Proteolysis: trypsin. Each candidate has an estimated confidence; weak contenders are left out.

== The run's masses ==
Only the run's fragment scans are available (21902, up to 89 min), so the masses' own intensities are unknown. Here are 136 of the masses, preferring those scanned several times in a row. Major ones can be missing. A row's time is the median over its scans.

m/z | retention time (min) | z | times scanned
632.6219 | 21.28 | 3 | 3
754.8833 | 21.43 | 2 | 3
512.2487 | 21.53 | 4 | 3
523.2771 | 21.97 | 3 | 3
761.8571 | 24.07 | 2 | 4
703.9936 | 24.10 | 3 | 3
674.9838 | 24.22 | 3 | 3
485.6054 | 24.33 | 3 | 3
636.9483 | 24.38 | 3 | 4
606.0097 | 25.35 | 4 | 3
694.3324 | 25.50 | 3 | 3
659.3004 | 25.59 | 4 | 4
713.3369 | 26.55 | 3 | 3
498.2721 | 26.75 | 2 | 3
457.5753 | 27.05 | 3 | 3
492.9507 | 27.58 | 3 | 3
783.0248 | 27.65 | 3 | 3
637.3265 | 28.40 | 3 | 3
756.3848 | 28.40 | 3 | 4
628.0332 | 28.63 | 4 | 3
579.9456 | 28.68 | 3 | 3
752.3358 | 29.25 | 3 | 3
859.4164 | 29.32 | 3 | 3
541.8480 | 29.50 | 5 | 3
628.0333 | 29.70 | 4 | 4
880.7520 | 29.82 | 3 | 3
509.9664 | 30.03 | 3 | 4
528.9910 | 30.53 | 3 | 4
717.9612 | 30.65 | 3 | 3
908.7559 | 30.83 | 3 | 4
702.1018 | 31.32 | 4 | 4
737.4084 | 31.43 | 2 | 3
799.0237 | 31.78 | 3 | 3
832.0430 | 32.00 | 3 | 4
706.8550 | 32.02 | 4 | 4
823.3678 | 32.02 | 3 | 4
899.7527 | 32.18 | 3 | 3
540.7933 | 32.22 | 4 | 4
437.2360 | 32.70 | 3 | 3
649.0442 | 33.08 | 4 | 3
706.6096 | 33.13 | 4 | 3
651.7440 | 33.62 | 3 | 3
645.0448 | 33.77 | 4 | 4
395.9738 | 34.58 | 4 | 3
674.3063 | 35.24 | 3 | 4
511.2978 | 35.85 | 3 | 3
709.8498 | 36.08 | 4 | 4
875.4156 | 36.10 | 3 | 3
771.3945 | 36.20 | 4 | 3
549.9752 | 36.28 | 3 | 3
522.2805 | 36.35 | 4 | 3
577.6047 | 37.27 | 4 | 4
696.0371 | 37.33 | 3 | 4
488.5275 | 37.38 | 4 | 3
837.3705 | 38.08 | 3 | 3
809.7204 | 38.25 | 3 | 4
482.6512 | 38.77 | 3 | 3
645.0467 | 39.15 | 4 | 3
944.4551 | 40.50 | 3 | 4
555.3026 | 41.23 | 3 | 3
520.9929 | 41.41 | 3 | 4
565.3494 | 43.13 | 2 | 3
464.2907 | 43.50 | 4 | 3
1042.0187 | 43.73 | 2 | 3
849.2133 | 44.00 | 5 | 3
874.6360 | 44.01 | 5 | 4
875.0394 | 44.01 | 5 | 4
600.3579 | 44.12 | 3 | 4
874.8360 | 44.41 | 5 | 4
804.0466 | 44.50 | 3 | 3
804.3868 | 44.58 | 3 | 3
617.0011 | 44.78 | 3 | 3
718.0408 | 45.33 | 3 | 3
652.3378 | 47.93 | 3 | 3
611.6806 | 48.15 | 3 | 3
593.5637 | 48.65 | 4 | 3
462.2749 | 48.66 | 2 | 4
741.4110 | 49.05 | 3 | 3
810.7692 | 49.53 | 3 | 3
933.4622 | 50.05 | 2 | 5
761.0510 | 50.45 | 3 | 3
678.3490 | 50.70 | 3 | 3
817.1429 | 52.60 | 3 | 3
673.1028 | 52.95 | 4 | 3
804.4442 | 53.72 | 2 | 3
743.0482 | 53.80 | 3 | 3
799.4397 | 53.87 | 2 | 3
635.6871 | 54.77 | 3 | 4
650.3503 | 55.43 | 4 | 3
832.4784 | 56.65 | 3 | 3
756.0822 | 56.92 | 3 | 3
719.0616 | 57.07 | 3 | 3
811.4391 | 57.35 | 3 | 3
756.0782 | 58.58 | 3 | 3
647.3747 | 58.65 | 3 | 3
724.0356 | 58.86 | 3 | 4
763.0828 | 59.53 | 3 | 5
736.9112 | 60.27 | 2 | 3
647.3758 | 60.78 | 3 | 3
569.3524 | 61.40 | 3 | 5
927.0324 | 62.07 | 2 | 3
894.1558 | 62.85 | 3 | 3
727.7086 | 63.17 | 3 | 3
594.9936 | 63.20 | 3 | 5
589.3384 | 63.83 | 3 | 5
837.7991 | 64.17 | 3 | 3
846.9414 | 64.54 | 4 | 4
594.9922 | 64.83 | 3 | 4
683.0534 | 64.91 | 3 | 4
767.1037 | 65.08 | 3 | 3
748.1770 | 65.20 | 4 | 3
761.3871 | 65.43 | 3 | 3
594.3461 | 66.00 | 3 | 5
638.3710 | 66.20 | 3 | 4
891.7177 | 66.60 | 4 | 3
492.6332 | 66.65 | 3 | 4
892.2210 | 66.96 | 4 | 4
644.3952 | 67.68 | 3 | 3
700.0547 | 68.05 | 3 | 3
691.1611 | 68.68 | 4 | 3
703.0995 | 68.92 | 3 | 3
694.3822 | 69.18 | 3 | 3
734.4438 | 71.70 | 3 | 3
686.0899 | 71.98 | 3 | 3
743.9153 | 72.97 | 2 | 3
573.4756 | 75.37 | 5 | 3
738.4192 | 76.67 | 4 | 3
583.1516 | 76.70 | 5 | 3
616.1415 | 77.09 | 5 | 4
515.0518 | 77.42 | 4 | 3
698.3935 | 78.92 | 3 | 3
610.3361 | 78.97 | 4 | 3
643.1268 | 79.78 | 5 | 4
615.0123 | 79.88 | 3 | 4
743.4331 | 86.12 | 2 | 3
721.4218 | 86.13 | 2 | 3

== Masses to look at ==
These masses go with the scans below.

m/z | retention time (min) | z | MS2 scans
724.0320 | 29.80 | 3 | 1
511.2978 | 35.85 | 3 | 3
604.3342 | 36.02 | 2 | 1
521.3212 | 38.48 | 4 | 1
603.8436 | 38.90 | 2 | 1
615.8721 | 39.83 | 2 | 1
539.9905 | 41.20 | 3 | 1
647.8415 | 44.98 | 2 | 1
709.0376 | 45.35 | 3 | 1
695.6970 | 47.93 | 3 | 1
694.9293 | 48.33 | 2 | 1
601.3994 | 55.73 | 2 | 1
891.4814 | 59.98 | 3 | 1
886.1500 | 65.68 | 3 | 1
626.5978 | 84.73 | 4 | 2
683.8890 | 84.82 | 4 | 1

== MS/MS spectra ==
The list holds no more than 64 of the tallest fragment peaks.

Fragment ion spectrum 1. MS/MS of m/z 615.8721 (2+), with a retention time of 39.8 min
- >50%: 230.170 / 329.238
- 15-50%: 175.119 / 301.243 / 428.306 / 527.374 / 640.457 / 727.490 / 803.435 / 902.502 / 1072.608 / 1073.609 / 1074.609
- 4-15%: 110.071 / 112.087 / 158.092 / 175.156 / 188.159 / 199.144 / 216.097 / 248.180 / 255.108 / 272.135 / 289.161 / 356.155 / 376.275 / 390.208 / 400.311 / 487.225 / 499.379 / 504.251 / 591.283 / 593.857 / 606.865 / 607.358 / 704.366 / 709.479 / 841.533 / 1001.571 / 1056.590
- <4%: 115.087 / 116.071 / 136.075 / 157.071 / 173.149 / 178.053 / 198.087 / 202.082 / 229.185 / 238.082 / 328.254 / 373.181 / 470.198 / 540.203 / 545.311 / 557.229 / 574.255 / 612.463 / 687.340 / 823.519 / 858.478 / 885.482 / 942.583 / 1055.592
ID: (+229.16)-VVVLSNTNR (99%)
Peak identities:
112.087  immonium R-NH3
158.092  y_1-NH3
175.119  y_1
198.087  int(NT-H2O)
199.144  int(VV)
202.082  int(SN)
216.097  int(NT)
230.170  whole tag
272.135  y_2-NH3
289.161  y_2
301.243  a_1
329.238  b_1
373.181  y_3-NH3
390.208  y_3
400.311  a_2
428.306  b_2
487.225  y_4-NH3
499.379  a_3
504.251  y_4
527.374  b_3
574.255  y_5-NH3
591.283  y_5
606.865  p-H2O++
607.358  p-NH3++
612.463  a_4
640.457  b_4
687.340  y_6-NH3
704.366  y_6
709.479  b_5-H2O
727.490  b_5
803.435  y_7
823.519  b_6-H2O
841.533  b_6
885.482  y_8-NH3
902.502  y_8
942.583  b_7

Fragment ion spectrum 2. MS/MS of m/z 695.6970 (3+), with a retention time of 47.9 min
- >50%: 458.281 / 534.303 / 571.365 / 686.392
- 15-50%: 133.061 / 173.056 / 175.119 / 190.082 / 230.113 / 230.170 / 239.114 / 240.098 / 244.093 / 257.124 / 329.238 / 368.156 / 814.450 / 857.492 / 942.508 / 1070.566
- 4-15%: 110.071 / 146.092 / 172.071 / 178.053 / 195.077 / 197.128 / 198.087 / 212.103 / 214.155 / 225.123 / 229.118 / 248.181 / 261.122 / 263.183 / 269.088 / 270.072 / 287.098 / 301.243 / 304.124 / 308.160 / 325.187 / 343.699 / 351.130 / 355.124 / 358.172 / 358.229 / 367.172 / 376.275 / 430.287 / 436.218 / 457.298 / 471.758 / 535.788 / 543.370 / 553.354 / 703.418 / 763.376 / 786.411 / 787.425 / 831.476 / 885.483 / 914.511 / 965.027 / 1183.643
ID: (+229.16)-VEIDQQQLTQQQLNGN (99%)
Peak identities:
133.061  y_1
172.071  y_2-H2O
173.056  y_2-NH3
190.082  y_2
212.103  int(TQ-H2O)
229.118  int(ID)
230.113  int(TQ)
230.170  whole tag
244.093  int(DQ)
257.124  int(QQ)
287.098  y_3-NH3
301.243  a_1
304.124  y_3
329.238  b_1
358.172  int(TQQ)
430.287  a_2
458.281  b_2
543.370  a_3
553.354  b_3-H2O
571.365  b_3
686.392  b_4
814.450  b_5
914.511  a_6
942.508  b_6
1070.566  b_7
1183.643  b_8

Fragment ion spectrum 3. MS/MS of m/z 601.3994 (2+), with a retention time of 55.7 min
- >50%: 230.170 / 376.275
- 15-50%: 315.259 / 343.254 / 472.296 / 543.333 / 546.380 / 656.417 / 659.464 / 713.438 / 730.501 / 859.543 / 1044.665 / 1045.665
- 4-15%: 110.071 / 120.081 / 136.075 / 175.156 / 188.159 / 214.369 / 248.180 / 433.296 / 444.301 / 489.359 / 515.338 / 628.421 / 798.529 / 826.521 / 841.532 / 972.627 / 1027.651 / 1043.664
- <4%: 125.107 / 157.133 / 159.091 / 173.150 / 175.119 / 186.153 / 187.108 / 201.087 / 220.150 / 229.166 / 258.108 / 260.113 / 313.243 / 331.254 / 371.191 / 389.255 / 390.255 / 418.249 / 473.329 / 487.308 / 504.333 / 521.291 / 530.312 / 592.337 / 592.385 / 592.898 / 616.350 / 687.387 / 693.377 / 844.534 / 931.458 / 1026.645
ID: (+229.16)-LEALGIK(+229.16) (99%)
Peak identities:
201.087  int(EA)
230.170  whole tag
315.259  a_1
343.254  b_1
371.191  int(EALG)
376.275  y_1
444.301  a_2
472.296  b_2
489.359  y_2
515.338  a_3
543.333  b_3
546.380  y_3
628.421  a_4
656.417  b_4
659.464  y_4
713.438  b_5
730.501  y_5
798.529  a_6
826.521  b_6
841.532  y_6-H2O
859.543  y_6

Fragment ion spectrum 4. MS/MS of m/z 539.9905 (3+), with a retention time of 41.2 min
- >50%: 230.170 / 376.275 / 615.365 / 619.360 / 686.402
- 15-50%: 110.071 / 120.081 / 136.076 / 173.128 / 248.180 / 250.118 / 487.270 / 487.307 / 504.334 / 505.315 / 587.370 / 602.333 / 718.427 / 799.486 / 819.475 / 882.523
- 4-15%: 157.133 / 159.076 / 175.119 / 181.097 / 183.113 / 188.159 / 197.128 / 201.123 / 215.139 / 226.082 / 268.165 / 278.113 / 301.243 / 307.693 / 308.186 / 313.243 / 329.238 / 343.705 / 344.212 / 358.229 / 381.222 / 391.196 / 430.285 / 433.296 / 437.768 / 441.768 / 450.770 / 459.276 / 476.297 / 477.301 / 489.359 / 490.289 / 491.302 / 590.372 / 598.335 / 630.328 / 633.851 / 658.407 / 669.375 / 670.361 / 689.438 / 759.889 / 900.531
ID: (+229.16)-VTGQALTVNEK(+229.16) (99%)
Peak identities:
159.076  int(TG)
173.128  int(TV-CO)
183.113  int(TV-H2O)
197.128  int(LT-H2O)
201.123  int(TV)
215.139  int(LT)
230.170  whole tag
301.243  a_1
329.238  b_1
376.275  y_1
430.285  b_2
487.307  b_3
505.315  y_2
587.370  a_4
598.335  b_4-NH3
602.333  y_3-NH3
615.365  b_4
619.360  y_3
658.407  a_5
669.375  b_5-NH3
686.402  b_5
718.427  y_4
799.486  b_6
819.475  y_5
882.523  b_7-H2O
900.531  b_7

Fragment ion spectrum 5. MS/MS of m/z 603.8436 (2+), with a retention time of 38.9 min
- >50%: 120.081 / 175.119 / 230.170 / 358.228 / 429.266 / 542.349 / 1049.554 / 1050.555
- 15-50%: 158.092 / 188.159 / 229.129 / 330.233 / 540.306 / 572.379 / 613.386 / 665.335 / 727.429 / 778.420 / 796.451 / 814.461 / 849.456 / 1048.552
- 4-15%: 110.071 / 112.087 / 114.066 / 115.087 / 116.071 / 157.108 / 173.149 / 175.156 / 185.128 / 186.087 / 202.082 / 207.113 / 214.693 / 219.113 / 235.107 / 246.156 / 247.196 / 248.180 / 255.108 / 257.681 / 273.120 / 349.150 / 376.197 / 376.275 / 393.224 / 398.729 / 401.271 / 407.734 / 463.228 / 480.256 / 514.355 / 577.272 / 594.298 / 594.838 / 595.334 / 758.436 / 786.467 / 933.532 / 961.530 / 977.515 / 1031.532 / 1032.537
ID: (+229.16)-QAIANSFAR (99%)
Peak identities:
112.087  immonium R-NH3
120.081  immonium F
157.108  y_1-H2O
158.092  y_1-NH3
175.119  y_1
185.128  int(AI)
186.087  int(AN)
202.082  int(NS)
207.113  int(SF-CO)
219.113  int(FA)
229.129  y_2-NH3
230.170  whole tag
235.107  int(SF)
246.156  y_2
255.108  int(ANS-H2O)
273.120  int(ANS)
330.233  a_1
349.150  int(NSF)
358.228  b_1
376.197  y_3-NH3
393.224  y_3
401.271  a_2
429.266  b_2
463.228  y_4-NH3
480.256  y_4
514.355  a_3
542.349  b_3
577.272  y_5-NH3
594.298  y_5
594.838  p-H2O++
595.334  p-NH3++
613.386  b_4
665.335  y_6
727.429  b_5
778.420  y_7
786.467  a_6
796.451  b_6-H2O
814.461  b_6
849.456  y_8
933.532  a_7
961.530  b_7

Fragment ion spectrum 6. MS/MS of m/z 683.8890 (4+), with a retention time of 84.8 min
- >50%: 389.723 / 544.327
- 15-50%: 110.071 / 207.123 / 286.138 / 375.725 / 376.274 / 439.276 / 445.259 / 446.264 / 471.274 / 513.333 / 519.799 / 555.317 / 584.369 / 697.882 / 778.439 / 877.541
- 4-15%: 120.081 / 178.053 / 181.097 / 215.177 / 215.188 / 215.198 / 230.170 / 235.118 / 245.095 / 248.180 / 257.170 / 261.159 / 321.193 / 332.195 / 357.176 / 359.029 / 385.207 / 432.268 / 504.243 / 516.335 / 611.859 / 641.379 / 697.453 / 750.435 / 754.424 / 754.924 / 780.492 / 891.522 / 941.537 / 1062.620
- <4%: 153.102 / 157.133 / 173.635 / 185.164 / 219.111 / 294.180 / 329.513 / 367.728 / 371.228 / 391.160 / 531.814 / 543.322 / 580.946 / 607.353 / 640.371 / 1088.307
ID: (+229.16)-TNVPHIFAIGDIVGQPM(+15.99)LAHK(+229.16) (99%)
Peak identities:
110.071  immonium H
120.081  immonium F
207.123  int(PH-CO)
219.111  int(FA)
230.170  whole tag
235.118  int(PH)
245.095  int(PM(+15.99))
257.170  y_2++
261.159  int(IF)
286.138  int(IGD)
332.195  int(IFA)
357.176  int(AIGD)
376.274  y_1
385.207  int(GDIV)
389.723  b_5++
439.276  y_6-CH4SO++
445.259  b_2
446.264  b_6++
471.274  y_6++
513.333  y_2
516.335  a_3
519.799  b_7++
544.327  b_3
555.317  b_8++
584.369  y_3
611.859  b_9++
640.371  b_10++
641.379  b_4
697.453  y_4
697.882  b_11++
754.424  b_12++
754.924  b_12++ isotope
778.439  b_5
780.492  y_5-CH4SO
877.541  y_6-CH4SO
891.522  b_6
941.537  y_6
1062.620  y_8-CH4SO

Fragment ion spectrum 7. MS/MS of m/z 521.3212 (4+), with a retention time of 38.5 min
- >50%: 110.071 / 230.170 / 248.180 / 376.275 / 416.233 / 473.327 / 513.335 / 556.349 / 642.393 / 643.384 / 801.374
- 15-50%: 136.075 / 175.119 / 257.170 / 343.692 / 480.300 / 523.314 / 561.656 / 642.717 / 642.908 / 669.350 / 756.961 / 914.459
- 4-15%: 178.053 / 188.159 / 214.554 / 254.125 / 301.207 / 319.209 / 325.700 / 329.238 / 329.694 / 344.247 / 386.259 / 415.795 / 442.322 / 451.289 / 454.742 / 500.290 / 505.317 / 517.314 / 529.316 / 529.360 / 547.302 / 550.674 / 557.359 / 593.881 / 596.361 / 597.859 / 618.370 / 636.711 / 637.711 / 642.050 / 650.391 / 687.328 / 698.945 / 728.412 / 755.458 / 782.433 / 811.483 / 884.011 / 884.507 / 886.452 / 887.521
ID: (+229.16)-ADNRLPENLK(+229.16)PK(+229.16) (99%)
Peak identities:
230.170  whole tag
301.207  b_1
343.692  b_4++
376.275  y_1
415.795  y_3++
416.233  b_2
473.327  y_2
529.360  y_5++
556.349  y_10+++
593.881  y_6++
669.350  b_4-NH3
698.945  y_8++
782.433  b_5-NH3
811.483  int(PENLK(+229.16))

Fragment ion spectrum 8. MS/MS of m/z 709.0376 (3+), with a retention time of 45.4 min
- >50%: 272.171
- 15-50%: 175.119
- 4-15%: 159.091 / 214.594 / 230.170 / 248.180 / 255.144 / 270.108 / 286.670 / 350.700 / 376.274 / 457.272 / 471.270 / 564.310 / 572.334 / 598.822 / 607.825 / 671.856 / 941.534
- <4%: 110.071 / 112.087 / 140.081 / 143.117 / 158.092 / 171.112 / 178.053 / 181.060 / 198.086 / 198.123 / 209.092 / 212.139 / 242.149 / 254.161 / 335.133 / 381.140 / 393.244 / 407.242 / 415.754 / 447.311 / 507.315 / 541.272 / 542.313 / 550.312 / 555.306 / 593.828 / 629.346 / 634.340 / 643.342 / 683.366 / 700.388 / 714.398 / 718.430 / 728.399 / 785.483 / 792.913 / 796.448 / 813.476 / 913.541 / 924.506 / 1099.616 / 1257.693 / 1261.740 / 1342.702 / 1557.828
ID: (+229.16)-RADQIQWSAGIEPGDPR (99%)
Peak identities:
112.087  immonium R-NH3
143.117  int(GI-CO)
158.092  y_1-NH3
159.091  immonium W
171.112  int(GI)
175.119  y_1
230.170  whole tag
242.149  int(QI)
254.161  y_2-H2O
255.144  y_2-NH3
270.108  int(PGD)
272.171  y_2
286.670  b_3++
350.700  b_4++
407.242  b_5++
471.270  b_6++
541.272  y_5
555.306  b_3-NH3
564.310  b_7++
572.334  b_3
598.822  b_8-H2O++
607.825  b_8++
634.340  b_9-H2O++
643.342  b_9++
671.856  b_10++
683.366  b_4-NH3
700.388  b_4
728.399  b_11++
785.483  a_5
792.913  b_12++
796.448  b_5-NH3
813.476  b_5
913.541  a_6
924.506  b_6-NH3
941.534  b_6
1342.702  b_10

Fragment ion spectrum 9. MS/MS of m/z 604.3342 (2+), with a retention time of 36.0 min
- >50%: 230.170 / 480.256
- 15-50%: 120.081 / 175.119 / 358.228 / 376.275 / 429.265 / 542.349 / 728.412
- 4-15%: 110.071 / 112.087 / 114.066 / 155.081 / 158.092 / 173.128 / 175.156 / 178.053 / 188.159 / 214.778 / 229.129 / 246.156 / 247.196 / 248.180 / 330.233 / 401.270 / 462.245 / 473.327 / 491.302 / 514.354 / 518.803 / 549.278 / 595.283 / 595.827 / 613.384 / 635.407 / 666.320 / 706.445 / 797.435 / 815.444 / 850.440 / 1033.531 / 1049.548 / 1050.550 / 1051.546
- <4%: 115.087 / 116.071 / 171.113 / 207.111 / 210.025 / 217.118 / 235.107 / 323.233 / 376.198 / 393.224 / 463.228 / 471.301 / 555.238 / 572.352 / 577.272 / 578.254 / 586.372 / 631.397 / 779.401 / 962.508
Against scan 5, the neutral mass is about 0.98 Da heavier. Shared peaks include that scan's b_1, b_2, b_3, b_4, y_1, y_2, y_3 and y_4. Shifted by that mass: scan 5's b_5 to 728.412, b_6 to 815.444, b_7 to 962.508, y_5 to 595.283, y_6 to 666.320.
ID: (+229.16)-QAIAN(+0.98)SFAR (99%)
Peak identities:
112.087  immonium R-NH3
120.081  immonium F
158.092  y_1-NH3
175.119  y_1
207.111  int(SF-CO)
229.129  y_2-NH3
230.170  whole tag
235.107  int(SF)
246.156  y_2
330.233  a_1
358.228  b_1
376.198  y_3-NH3
393.224  y_3
401.270  a_2
429.265  b_2
462.245  y_4-H2O
463.228  y_4-NH3
480.256  y_4
514.354  a_3
542.349  b_3
577.272  y_5-H2O
578.254  y_5-NH3
595.283  y_5
595.827  p-NH3++
613.384  b_4
666.320  y_6
728.412  b_5
779.401  y_7
797.435  b_6-H2O
815.444  b_6
850.440  y_8
962.508  b_7

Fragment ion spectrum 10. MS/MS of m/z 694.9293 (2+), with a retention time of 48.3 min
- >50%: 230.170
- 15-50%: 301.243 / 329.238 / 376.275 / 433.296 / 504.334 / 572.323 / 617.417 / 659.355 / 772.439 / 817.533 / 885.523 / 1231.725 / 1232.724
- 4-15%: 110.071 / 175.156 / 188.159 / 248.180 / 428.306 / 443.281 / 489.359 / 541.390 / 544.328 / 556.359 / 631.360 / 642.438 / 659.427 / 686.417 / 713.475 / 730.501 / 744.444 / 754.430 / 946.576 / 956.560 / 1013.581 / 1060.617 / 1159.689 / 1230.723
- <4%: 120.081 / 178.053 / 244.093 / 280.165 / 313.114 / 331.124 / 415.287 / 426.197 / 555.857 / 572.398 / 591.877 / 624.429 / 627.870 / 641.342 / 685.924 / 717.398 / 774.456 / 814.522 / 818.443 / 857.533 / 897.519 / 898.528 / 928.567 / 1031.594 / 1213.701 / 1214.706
ID: (+229.16)-VNESLLAGK(+229.16) (99%)
Peak identities:
230.170  whole tag
244.093  int(NE)
301.243  a_1
313.114  int(NES-H2O)
329.238  b_1
331.124  int(NES)
376.275  y_1
415.287  a_2
433.296  y_2
443.281  b_2
504.334  y_3
544.328  a_3
572.323  b_3
617.417  y_4
631.360  a_4
641.342  b_4-H2O
659.355  b_4
685.924  p-H2O++
686.417  p-NH3++
713.475  y_5-NH3
730.501  y_5
744.444  a_5
754.430  b_5-H2O
772.439  b_5
817.533  y_6
857.533  a_6
885.523  b_6
928.567  y_7-H2O
946.576  y_7
956.560  b_7
1013.581  b_8
1060.617  y_8

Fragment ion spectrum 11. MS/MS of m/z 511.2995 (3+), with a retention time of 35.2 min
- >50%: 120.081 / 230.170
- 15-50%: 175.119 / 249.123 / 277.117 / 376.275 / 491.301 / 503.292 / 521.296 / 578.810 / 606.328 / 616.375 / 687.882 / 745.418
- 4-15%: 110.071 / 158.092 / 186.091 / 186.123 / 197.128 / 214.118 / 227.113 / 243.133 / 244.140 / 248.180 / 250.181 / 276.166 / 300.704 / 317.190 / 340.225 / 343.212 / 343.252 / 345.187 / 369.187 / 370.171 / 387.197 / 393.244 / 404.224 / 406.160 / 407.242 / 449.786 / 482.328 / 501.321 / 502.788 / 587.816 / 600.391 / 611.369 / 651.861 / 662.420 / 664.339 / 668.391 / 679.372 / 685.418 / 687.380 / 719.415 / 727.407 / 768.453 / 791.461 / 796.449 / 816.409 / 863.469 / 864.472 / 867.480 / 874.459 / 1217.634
ID: (+229.16)-LREGQLDDK(+229.16) (99%)
Peak identities:
230.170  whole tag
250.181  b_2++
343.212  b_4++
343.252  b_1
376.275  y_1
407.242  b_5++
482.328  b_2-NH3
491.301  y_2
521.296  b_7++
578.810  b_8++
606.328  y_3
611.369  b_3-NH3
668.391  b_4-NH3
685.418  b_4
719.415  y_4
796.449  b_5-NH3

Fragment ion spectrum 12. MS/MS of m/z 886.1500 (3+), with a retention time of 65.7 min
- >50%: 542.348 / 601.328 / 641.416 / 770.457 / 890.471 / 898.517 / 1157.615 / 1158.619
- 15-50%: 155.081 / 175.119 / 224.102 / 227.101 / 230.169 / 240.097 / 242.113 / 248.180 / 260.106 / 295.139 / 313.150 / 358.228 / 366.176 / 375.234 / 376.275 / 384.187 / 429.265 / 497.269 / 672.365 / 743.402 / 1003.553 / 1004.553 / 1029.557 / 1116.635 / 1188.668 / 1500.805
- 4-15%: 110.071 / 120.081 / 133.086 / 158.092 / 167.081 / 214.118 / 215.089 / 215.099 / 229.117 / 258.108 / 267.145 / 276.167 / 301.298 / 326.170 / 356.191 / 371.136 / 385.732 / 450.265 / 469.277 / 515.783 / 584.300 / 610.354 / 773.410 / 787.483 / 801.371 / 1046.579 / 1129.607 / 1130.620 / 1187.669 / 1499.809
ID: (+229.16)-QALVEQMQPGSAALIFAAPEVTR (99%)
Peak identities:
120.081  immonium F
155.081  int(PG)
158.092  y_1-NH3
175.119  y_1
224.102  int(PGS-H2O)
227.101  int(PE)
229.117  int(VE)
230.169  whole tag
240.097  int(EQ-H2O)
242.113  int(PGS)
258.108  int(EQ)
260.106  int(QM)
276.167  y_2
313.150  int(PGSA)
326.170  int(PEV)
358.228  b_1
375.234  y_3
384.187  int(PGSAA)
429.265  b_2
497.269  int(PGSAAL)
542.348  b_3
584.300  y_5-NH3
601.328  y_5
641.416  b_4
672.365  y_6
743.402  y_7
770.457  b_5
890.471  y_8
898.517  b_6
1003.553  y_9
1004.553  y_9 isotope
1029.557  b_7
1116.635  y_10
1157.615  b_8
1158.619  b_8 isotope
1187.669  y_11
1188.668  y_11 isotope
1499.809  y_15
1500.805  y_15 isotope

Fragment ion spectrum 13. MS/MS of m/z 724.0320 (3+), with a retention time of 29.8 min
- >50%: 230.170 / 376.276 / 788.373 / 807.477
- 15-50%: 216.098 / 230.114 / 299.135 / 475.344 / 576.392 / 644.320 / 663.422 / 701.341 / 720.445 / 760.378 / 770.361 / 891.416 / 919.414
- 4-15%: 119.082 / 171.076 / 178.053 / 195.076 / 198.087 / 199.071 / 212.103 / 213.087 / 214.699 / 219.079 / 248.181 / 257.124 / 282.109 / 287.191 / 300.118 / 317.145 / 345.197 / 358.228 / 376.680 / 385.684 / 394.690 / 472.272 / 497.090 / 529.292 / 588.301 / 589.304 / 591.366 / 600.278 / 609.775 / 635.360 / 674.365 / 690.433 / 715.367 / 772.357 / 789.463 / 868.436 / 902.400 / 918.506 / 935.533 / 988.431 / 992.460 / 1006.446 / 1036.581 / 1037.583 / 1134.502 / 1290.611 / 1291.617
ID: (+229.16)-GANGDGSMSQTQSGSTVK(+229.16) (99%)
Peak identities:
198.087  int(SQ-H2O)
212.103  int(QT-H2O)
216.098  int(SQ)
219.079  int(SM)
230.114  int(QT)
230.170  whole tag
287.191  b_1
299.135  int(SQT-H2O)
317.145  int(SQT)
358.228  b_2
376.276  y_1
472.272  b_3
475.344  y_2
529.292  b_4
576.392  y_3
644.320  b_5
663.422  y_4
701.341  b_6
720.445  y_5
760.378  a_7
770.361  b_7-H2O
788.373  b_7
789.463  y_6-H2O
807.477  y_6
891.416  a_8
918.506  y_7-NH3
919.414  b_8
935.533  y_7
988.431  b_9-H2O
1006.446  b_9
1036.581  y_8
1037.583  y_8 isotope
1134.502  b_10

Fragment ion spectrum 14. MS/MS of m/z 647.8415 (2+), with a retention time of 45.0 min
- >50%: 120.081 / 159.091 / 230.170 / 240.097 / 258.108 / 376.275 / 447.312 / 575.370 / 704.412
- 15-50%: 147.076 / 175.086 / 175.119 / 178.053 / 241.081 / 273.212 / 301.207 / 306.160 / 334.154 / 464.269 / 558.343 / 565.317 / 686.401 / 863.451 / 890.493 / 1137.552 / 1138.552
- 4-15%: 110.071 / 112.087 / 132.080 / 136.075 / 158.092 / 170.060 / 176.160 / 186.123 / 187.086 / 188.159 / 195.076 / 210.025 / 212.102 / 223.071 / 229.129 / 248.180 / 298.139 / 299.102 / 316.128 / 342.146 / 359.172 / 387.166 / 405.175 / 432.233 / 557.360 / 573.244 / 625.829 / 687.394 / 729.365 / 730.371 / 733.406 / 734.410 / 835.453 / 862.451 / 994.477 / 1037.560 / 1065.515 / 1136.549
ID: (+229.16)-AYTPAEWAR with an M+1 precursor (90%)
Peak identities:
112.087  immonium R-NH3
136.075  immonium Y
158.092  y_1-NH3
159.091  immonium W
175.119  y_1
229.129  y_2-NH3
230.170  whole tag
273.212  a_1
298.139  int(PAE)
301.207  b_1
387.166  int(AEW)
432.233  y_3
464.269  b_2
565.317  b_3
729.365  y_6
730.371  y_6 isotope
733.406  b_5
734.410  b_5 isotope
862.451  b_6
863.451  b_6 isotope

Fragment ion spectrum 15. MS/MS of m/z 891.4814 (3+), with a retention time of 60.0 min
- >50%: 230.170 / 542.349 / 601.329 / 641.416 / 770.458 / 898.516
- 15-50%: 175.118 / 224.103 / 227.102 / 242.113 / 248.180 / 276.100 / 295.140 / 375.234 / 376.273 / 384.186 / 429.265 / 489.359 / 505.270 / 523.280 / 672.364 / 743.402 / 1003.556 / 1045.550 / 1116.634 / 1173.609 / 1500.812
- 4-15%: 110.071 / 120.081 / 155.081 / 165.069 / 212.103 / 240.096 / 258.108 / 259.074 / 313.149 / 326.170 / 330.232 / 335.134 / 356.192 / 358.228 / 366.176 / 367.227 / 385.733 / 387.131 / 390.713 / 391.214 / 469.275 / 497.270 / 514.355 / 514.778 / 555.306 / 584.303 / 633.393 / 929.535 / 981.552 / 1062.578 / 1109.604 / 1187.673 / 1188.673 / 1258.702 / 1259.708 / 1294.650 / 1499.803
Against scan 12, the neutral mass is about 15.99 Da heavier. The peaks in common include scan 12's y_3, y_5, y_6, y_7, y_9, y_10, y_11 and y_15. Shifted by that mass: that scan's b_7 to 1045.550, b_8 to 1173.609.
ID: (+229.16)-QALVEQM(+15.99)QPGSAALIFAAPEVTR (99%)
Peak identities:
120.081  immonium F
155.081  int(PG)
175.118  y_1
224.103  int(PGS-H2O)
227.102  int(PE)
230.170  whole tag
240.096  int(EQ-H2O)
242.113  int(PGS)
258.108  int(EQ)
276.100  int(QM(+15.99))
313.149  int(PGSA)
326.170  int(PEV)
330.232  a_1
358.228  b_1
375.234  y_3
384.186  int(PGSAA)
429.265  b_2
497.270  int(PGSAAL)
514.355  a_3
542.349  b_3
584.303  y_5-NH3
601.329  y_5
641.416  b_4
672.364  y_6
743.402  y_7
770.458  b_5
898.516  b_6
981.552  b_7-CH4SO
1003.556  y_9
1045.550  b_7
1116.634  y_10
1173.609  b_8
1187.673  y_11
1188.673  y_11 isotope
1258.702  y_12
1259.708  y_12 isotope
1499.803  y_15

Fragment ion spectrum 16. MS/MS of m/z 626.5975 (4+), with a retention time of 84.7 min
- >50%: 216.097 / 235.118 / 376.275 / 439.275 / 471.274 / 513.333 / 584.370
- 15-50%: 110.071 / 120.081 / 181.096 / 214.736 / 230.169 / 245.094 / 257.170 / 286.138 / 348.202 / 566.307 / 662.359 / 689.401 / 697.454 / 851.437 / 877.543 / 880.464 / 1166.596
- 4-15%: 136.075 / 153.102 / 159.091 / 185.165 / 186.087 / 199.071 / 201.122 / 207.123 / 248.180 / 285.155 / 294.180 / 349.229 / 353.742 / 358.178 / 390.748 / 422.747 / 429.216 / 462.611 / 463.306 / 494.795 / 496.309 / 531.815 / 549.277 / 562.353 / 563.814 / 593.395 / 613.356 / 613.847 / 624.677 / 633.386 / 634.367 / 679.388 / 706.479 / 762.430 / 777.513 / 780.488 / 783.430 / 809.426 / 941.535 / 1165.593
Compared with scan 6, this peptide measures about 229.17 Da lighter. Recurring here: scan 6's y_1, y_2, y_2++, y_3, y_4, y_6 and y_6++. Moved by the same mass: that scan's b_2 to 216.097, b_5 to 549.277, b_6 to 662.359.
ID: TNVPHIFAIGDIVGQPM(+15.99)LAHK(+229.16) (98%)
Peak identities:
110.071  immonium H
120.081  immonium F
186.087  int(GQ)
199.071  b_2-NH3
207.123  int(PH-CO)
216.097  b_2
230.169  whole tag
235.118  int(PH)
245.094  int(PM(+15.99))
257.170  y_2++
285.155  int(VGQ)
286.138  int(IGD)
348.202  int(PHI)
349.229  y_4++
358.178  int(PM(+15.99)L)
376.275  y_1
390.748  y_5-CH4SO++
422.747  y_5++
429.216  int(PM(+15.99)LA)
439.275  y_6-CH4SO++
471.274  y_6++
496.309  y_2-NH3
513.333  y_2
531.815  y_8-CH4SO++
549.277  b_5
563.814  y_8++
566.307  int(PHIFA)
584.370  y_3
634.367  a_6
662.359  b_6
679.388  int(PHIFAI)
697.454  y_4
780.488  y_5-CH4SO
809.426  b_7
877.543  y_6-CH4SO
880.464  b_8
941.535  y_6
1165.593  b_11
1166.596  b_11 isotope

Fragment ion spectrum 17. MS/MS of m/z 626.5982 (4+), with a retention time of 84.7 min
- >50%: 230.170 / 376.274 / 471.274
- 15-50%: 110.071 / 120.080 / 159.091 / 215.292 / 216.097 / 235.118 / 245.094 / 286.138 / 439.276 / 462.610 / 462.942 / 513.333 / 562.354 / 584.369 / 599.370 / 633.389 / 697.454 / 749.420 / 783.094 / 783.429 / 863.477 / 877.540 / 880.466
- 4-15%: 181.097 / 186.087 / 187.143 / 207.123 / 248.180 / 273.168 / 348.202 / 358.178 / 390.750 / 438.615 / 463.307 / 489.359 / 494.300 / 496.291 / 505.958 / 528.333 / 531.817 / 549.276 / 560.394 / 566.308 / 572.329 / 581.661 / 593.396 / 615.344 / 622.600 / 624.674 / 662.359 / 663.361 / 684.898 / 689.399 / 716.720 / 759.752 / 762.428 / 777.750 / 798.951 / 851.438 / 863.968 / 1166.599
The same precursor as scan 16 and at about the same time. The peaks in common include that scan's b_5, b_6, b_8, y_1, y_2, y_3, y_4 and y_6++.
ID: TNVPHIFAIGDIVGQPM(+15.99)LAHK(+229.16) (90%)
Peak identities:
110.071  immonium H
120.080  immonium F
216.097  b_2
230.170  whole tag
286.138  int(IGD)
348.202  int(PHI)
358.178  int(PM(+15.99)L)
376.274  y_1
439.276  y_6-CH4SO++
471.274  y_6++
513.333  y_2
549.276  b_5
566.308  int(PHIFA)
584.369  y_3
662.359  b_6
697.454  y_4
877.540  y_6-CH4SO
880.466  b_8

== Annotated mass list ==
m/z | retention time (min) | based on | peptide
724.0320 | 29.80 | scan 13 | (+229.16)-GANGDGSMSQTQSGSTVK(+229.16)
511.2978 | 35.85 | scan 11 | (+229.16)-LREGQLDDK(+229.16)
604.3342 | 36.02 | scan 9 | (+229.16)-QAIAN(+0.98)SFAR
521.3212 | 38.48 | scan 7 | (+229.16)-ADNRLPENLK(+229.16)PK(+229.16)
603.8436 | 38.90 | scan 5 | (+229.16)-QAIANSFAR
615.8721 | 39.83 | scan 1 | (+229.16)-VVVLSNTNR
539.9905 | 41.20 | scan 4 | (+229.16)-VTGQALTVNEK(+229.16)
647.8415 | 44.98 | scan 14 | (+229.16)-AYTPAEWAR with an M+1 precursor
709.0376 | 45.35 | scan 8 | (+229.16)-RADQIQWSAGIEPGDPR
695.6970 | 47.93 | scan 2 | (+229.16)-VEIDQQQLTQQQLNGN
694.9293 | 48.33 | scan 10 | (+229.16)-VNESLLAGK(+229.16)
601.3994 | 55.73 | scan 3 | (+229.16)-LEALGIK(+229.16)
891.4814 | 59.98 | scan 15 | (+229.16)-QALVEQM(+15.99)QPGSAALIFAAPEVTR
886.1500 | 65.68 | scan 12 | (+229.16)-QALVEQMQPGSAALIFAAPEVTR
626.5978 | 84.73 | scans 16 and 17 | TNVPHIFAIGDIVGQPM(+15.99)LAHK(+229.16)
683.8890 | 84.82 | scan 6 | (+229.16)-TNVPHIFAIGDIVGQPM(+15.99)LAHK(+229.16)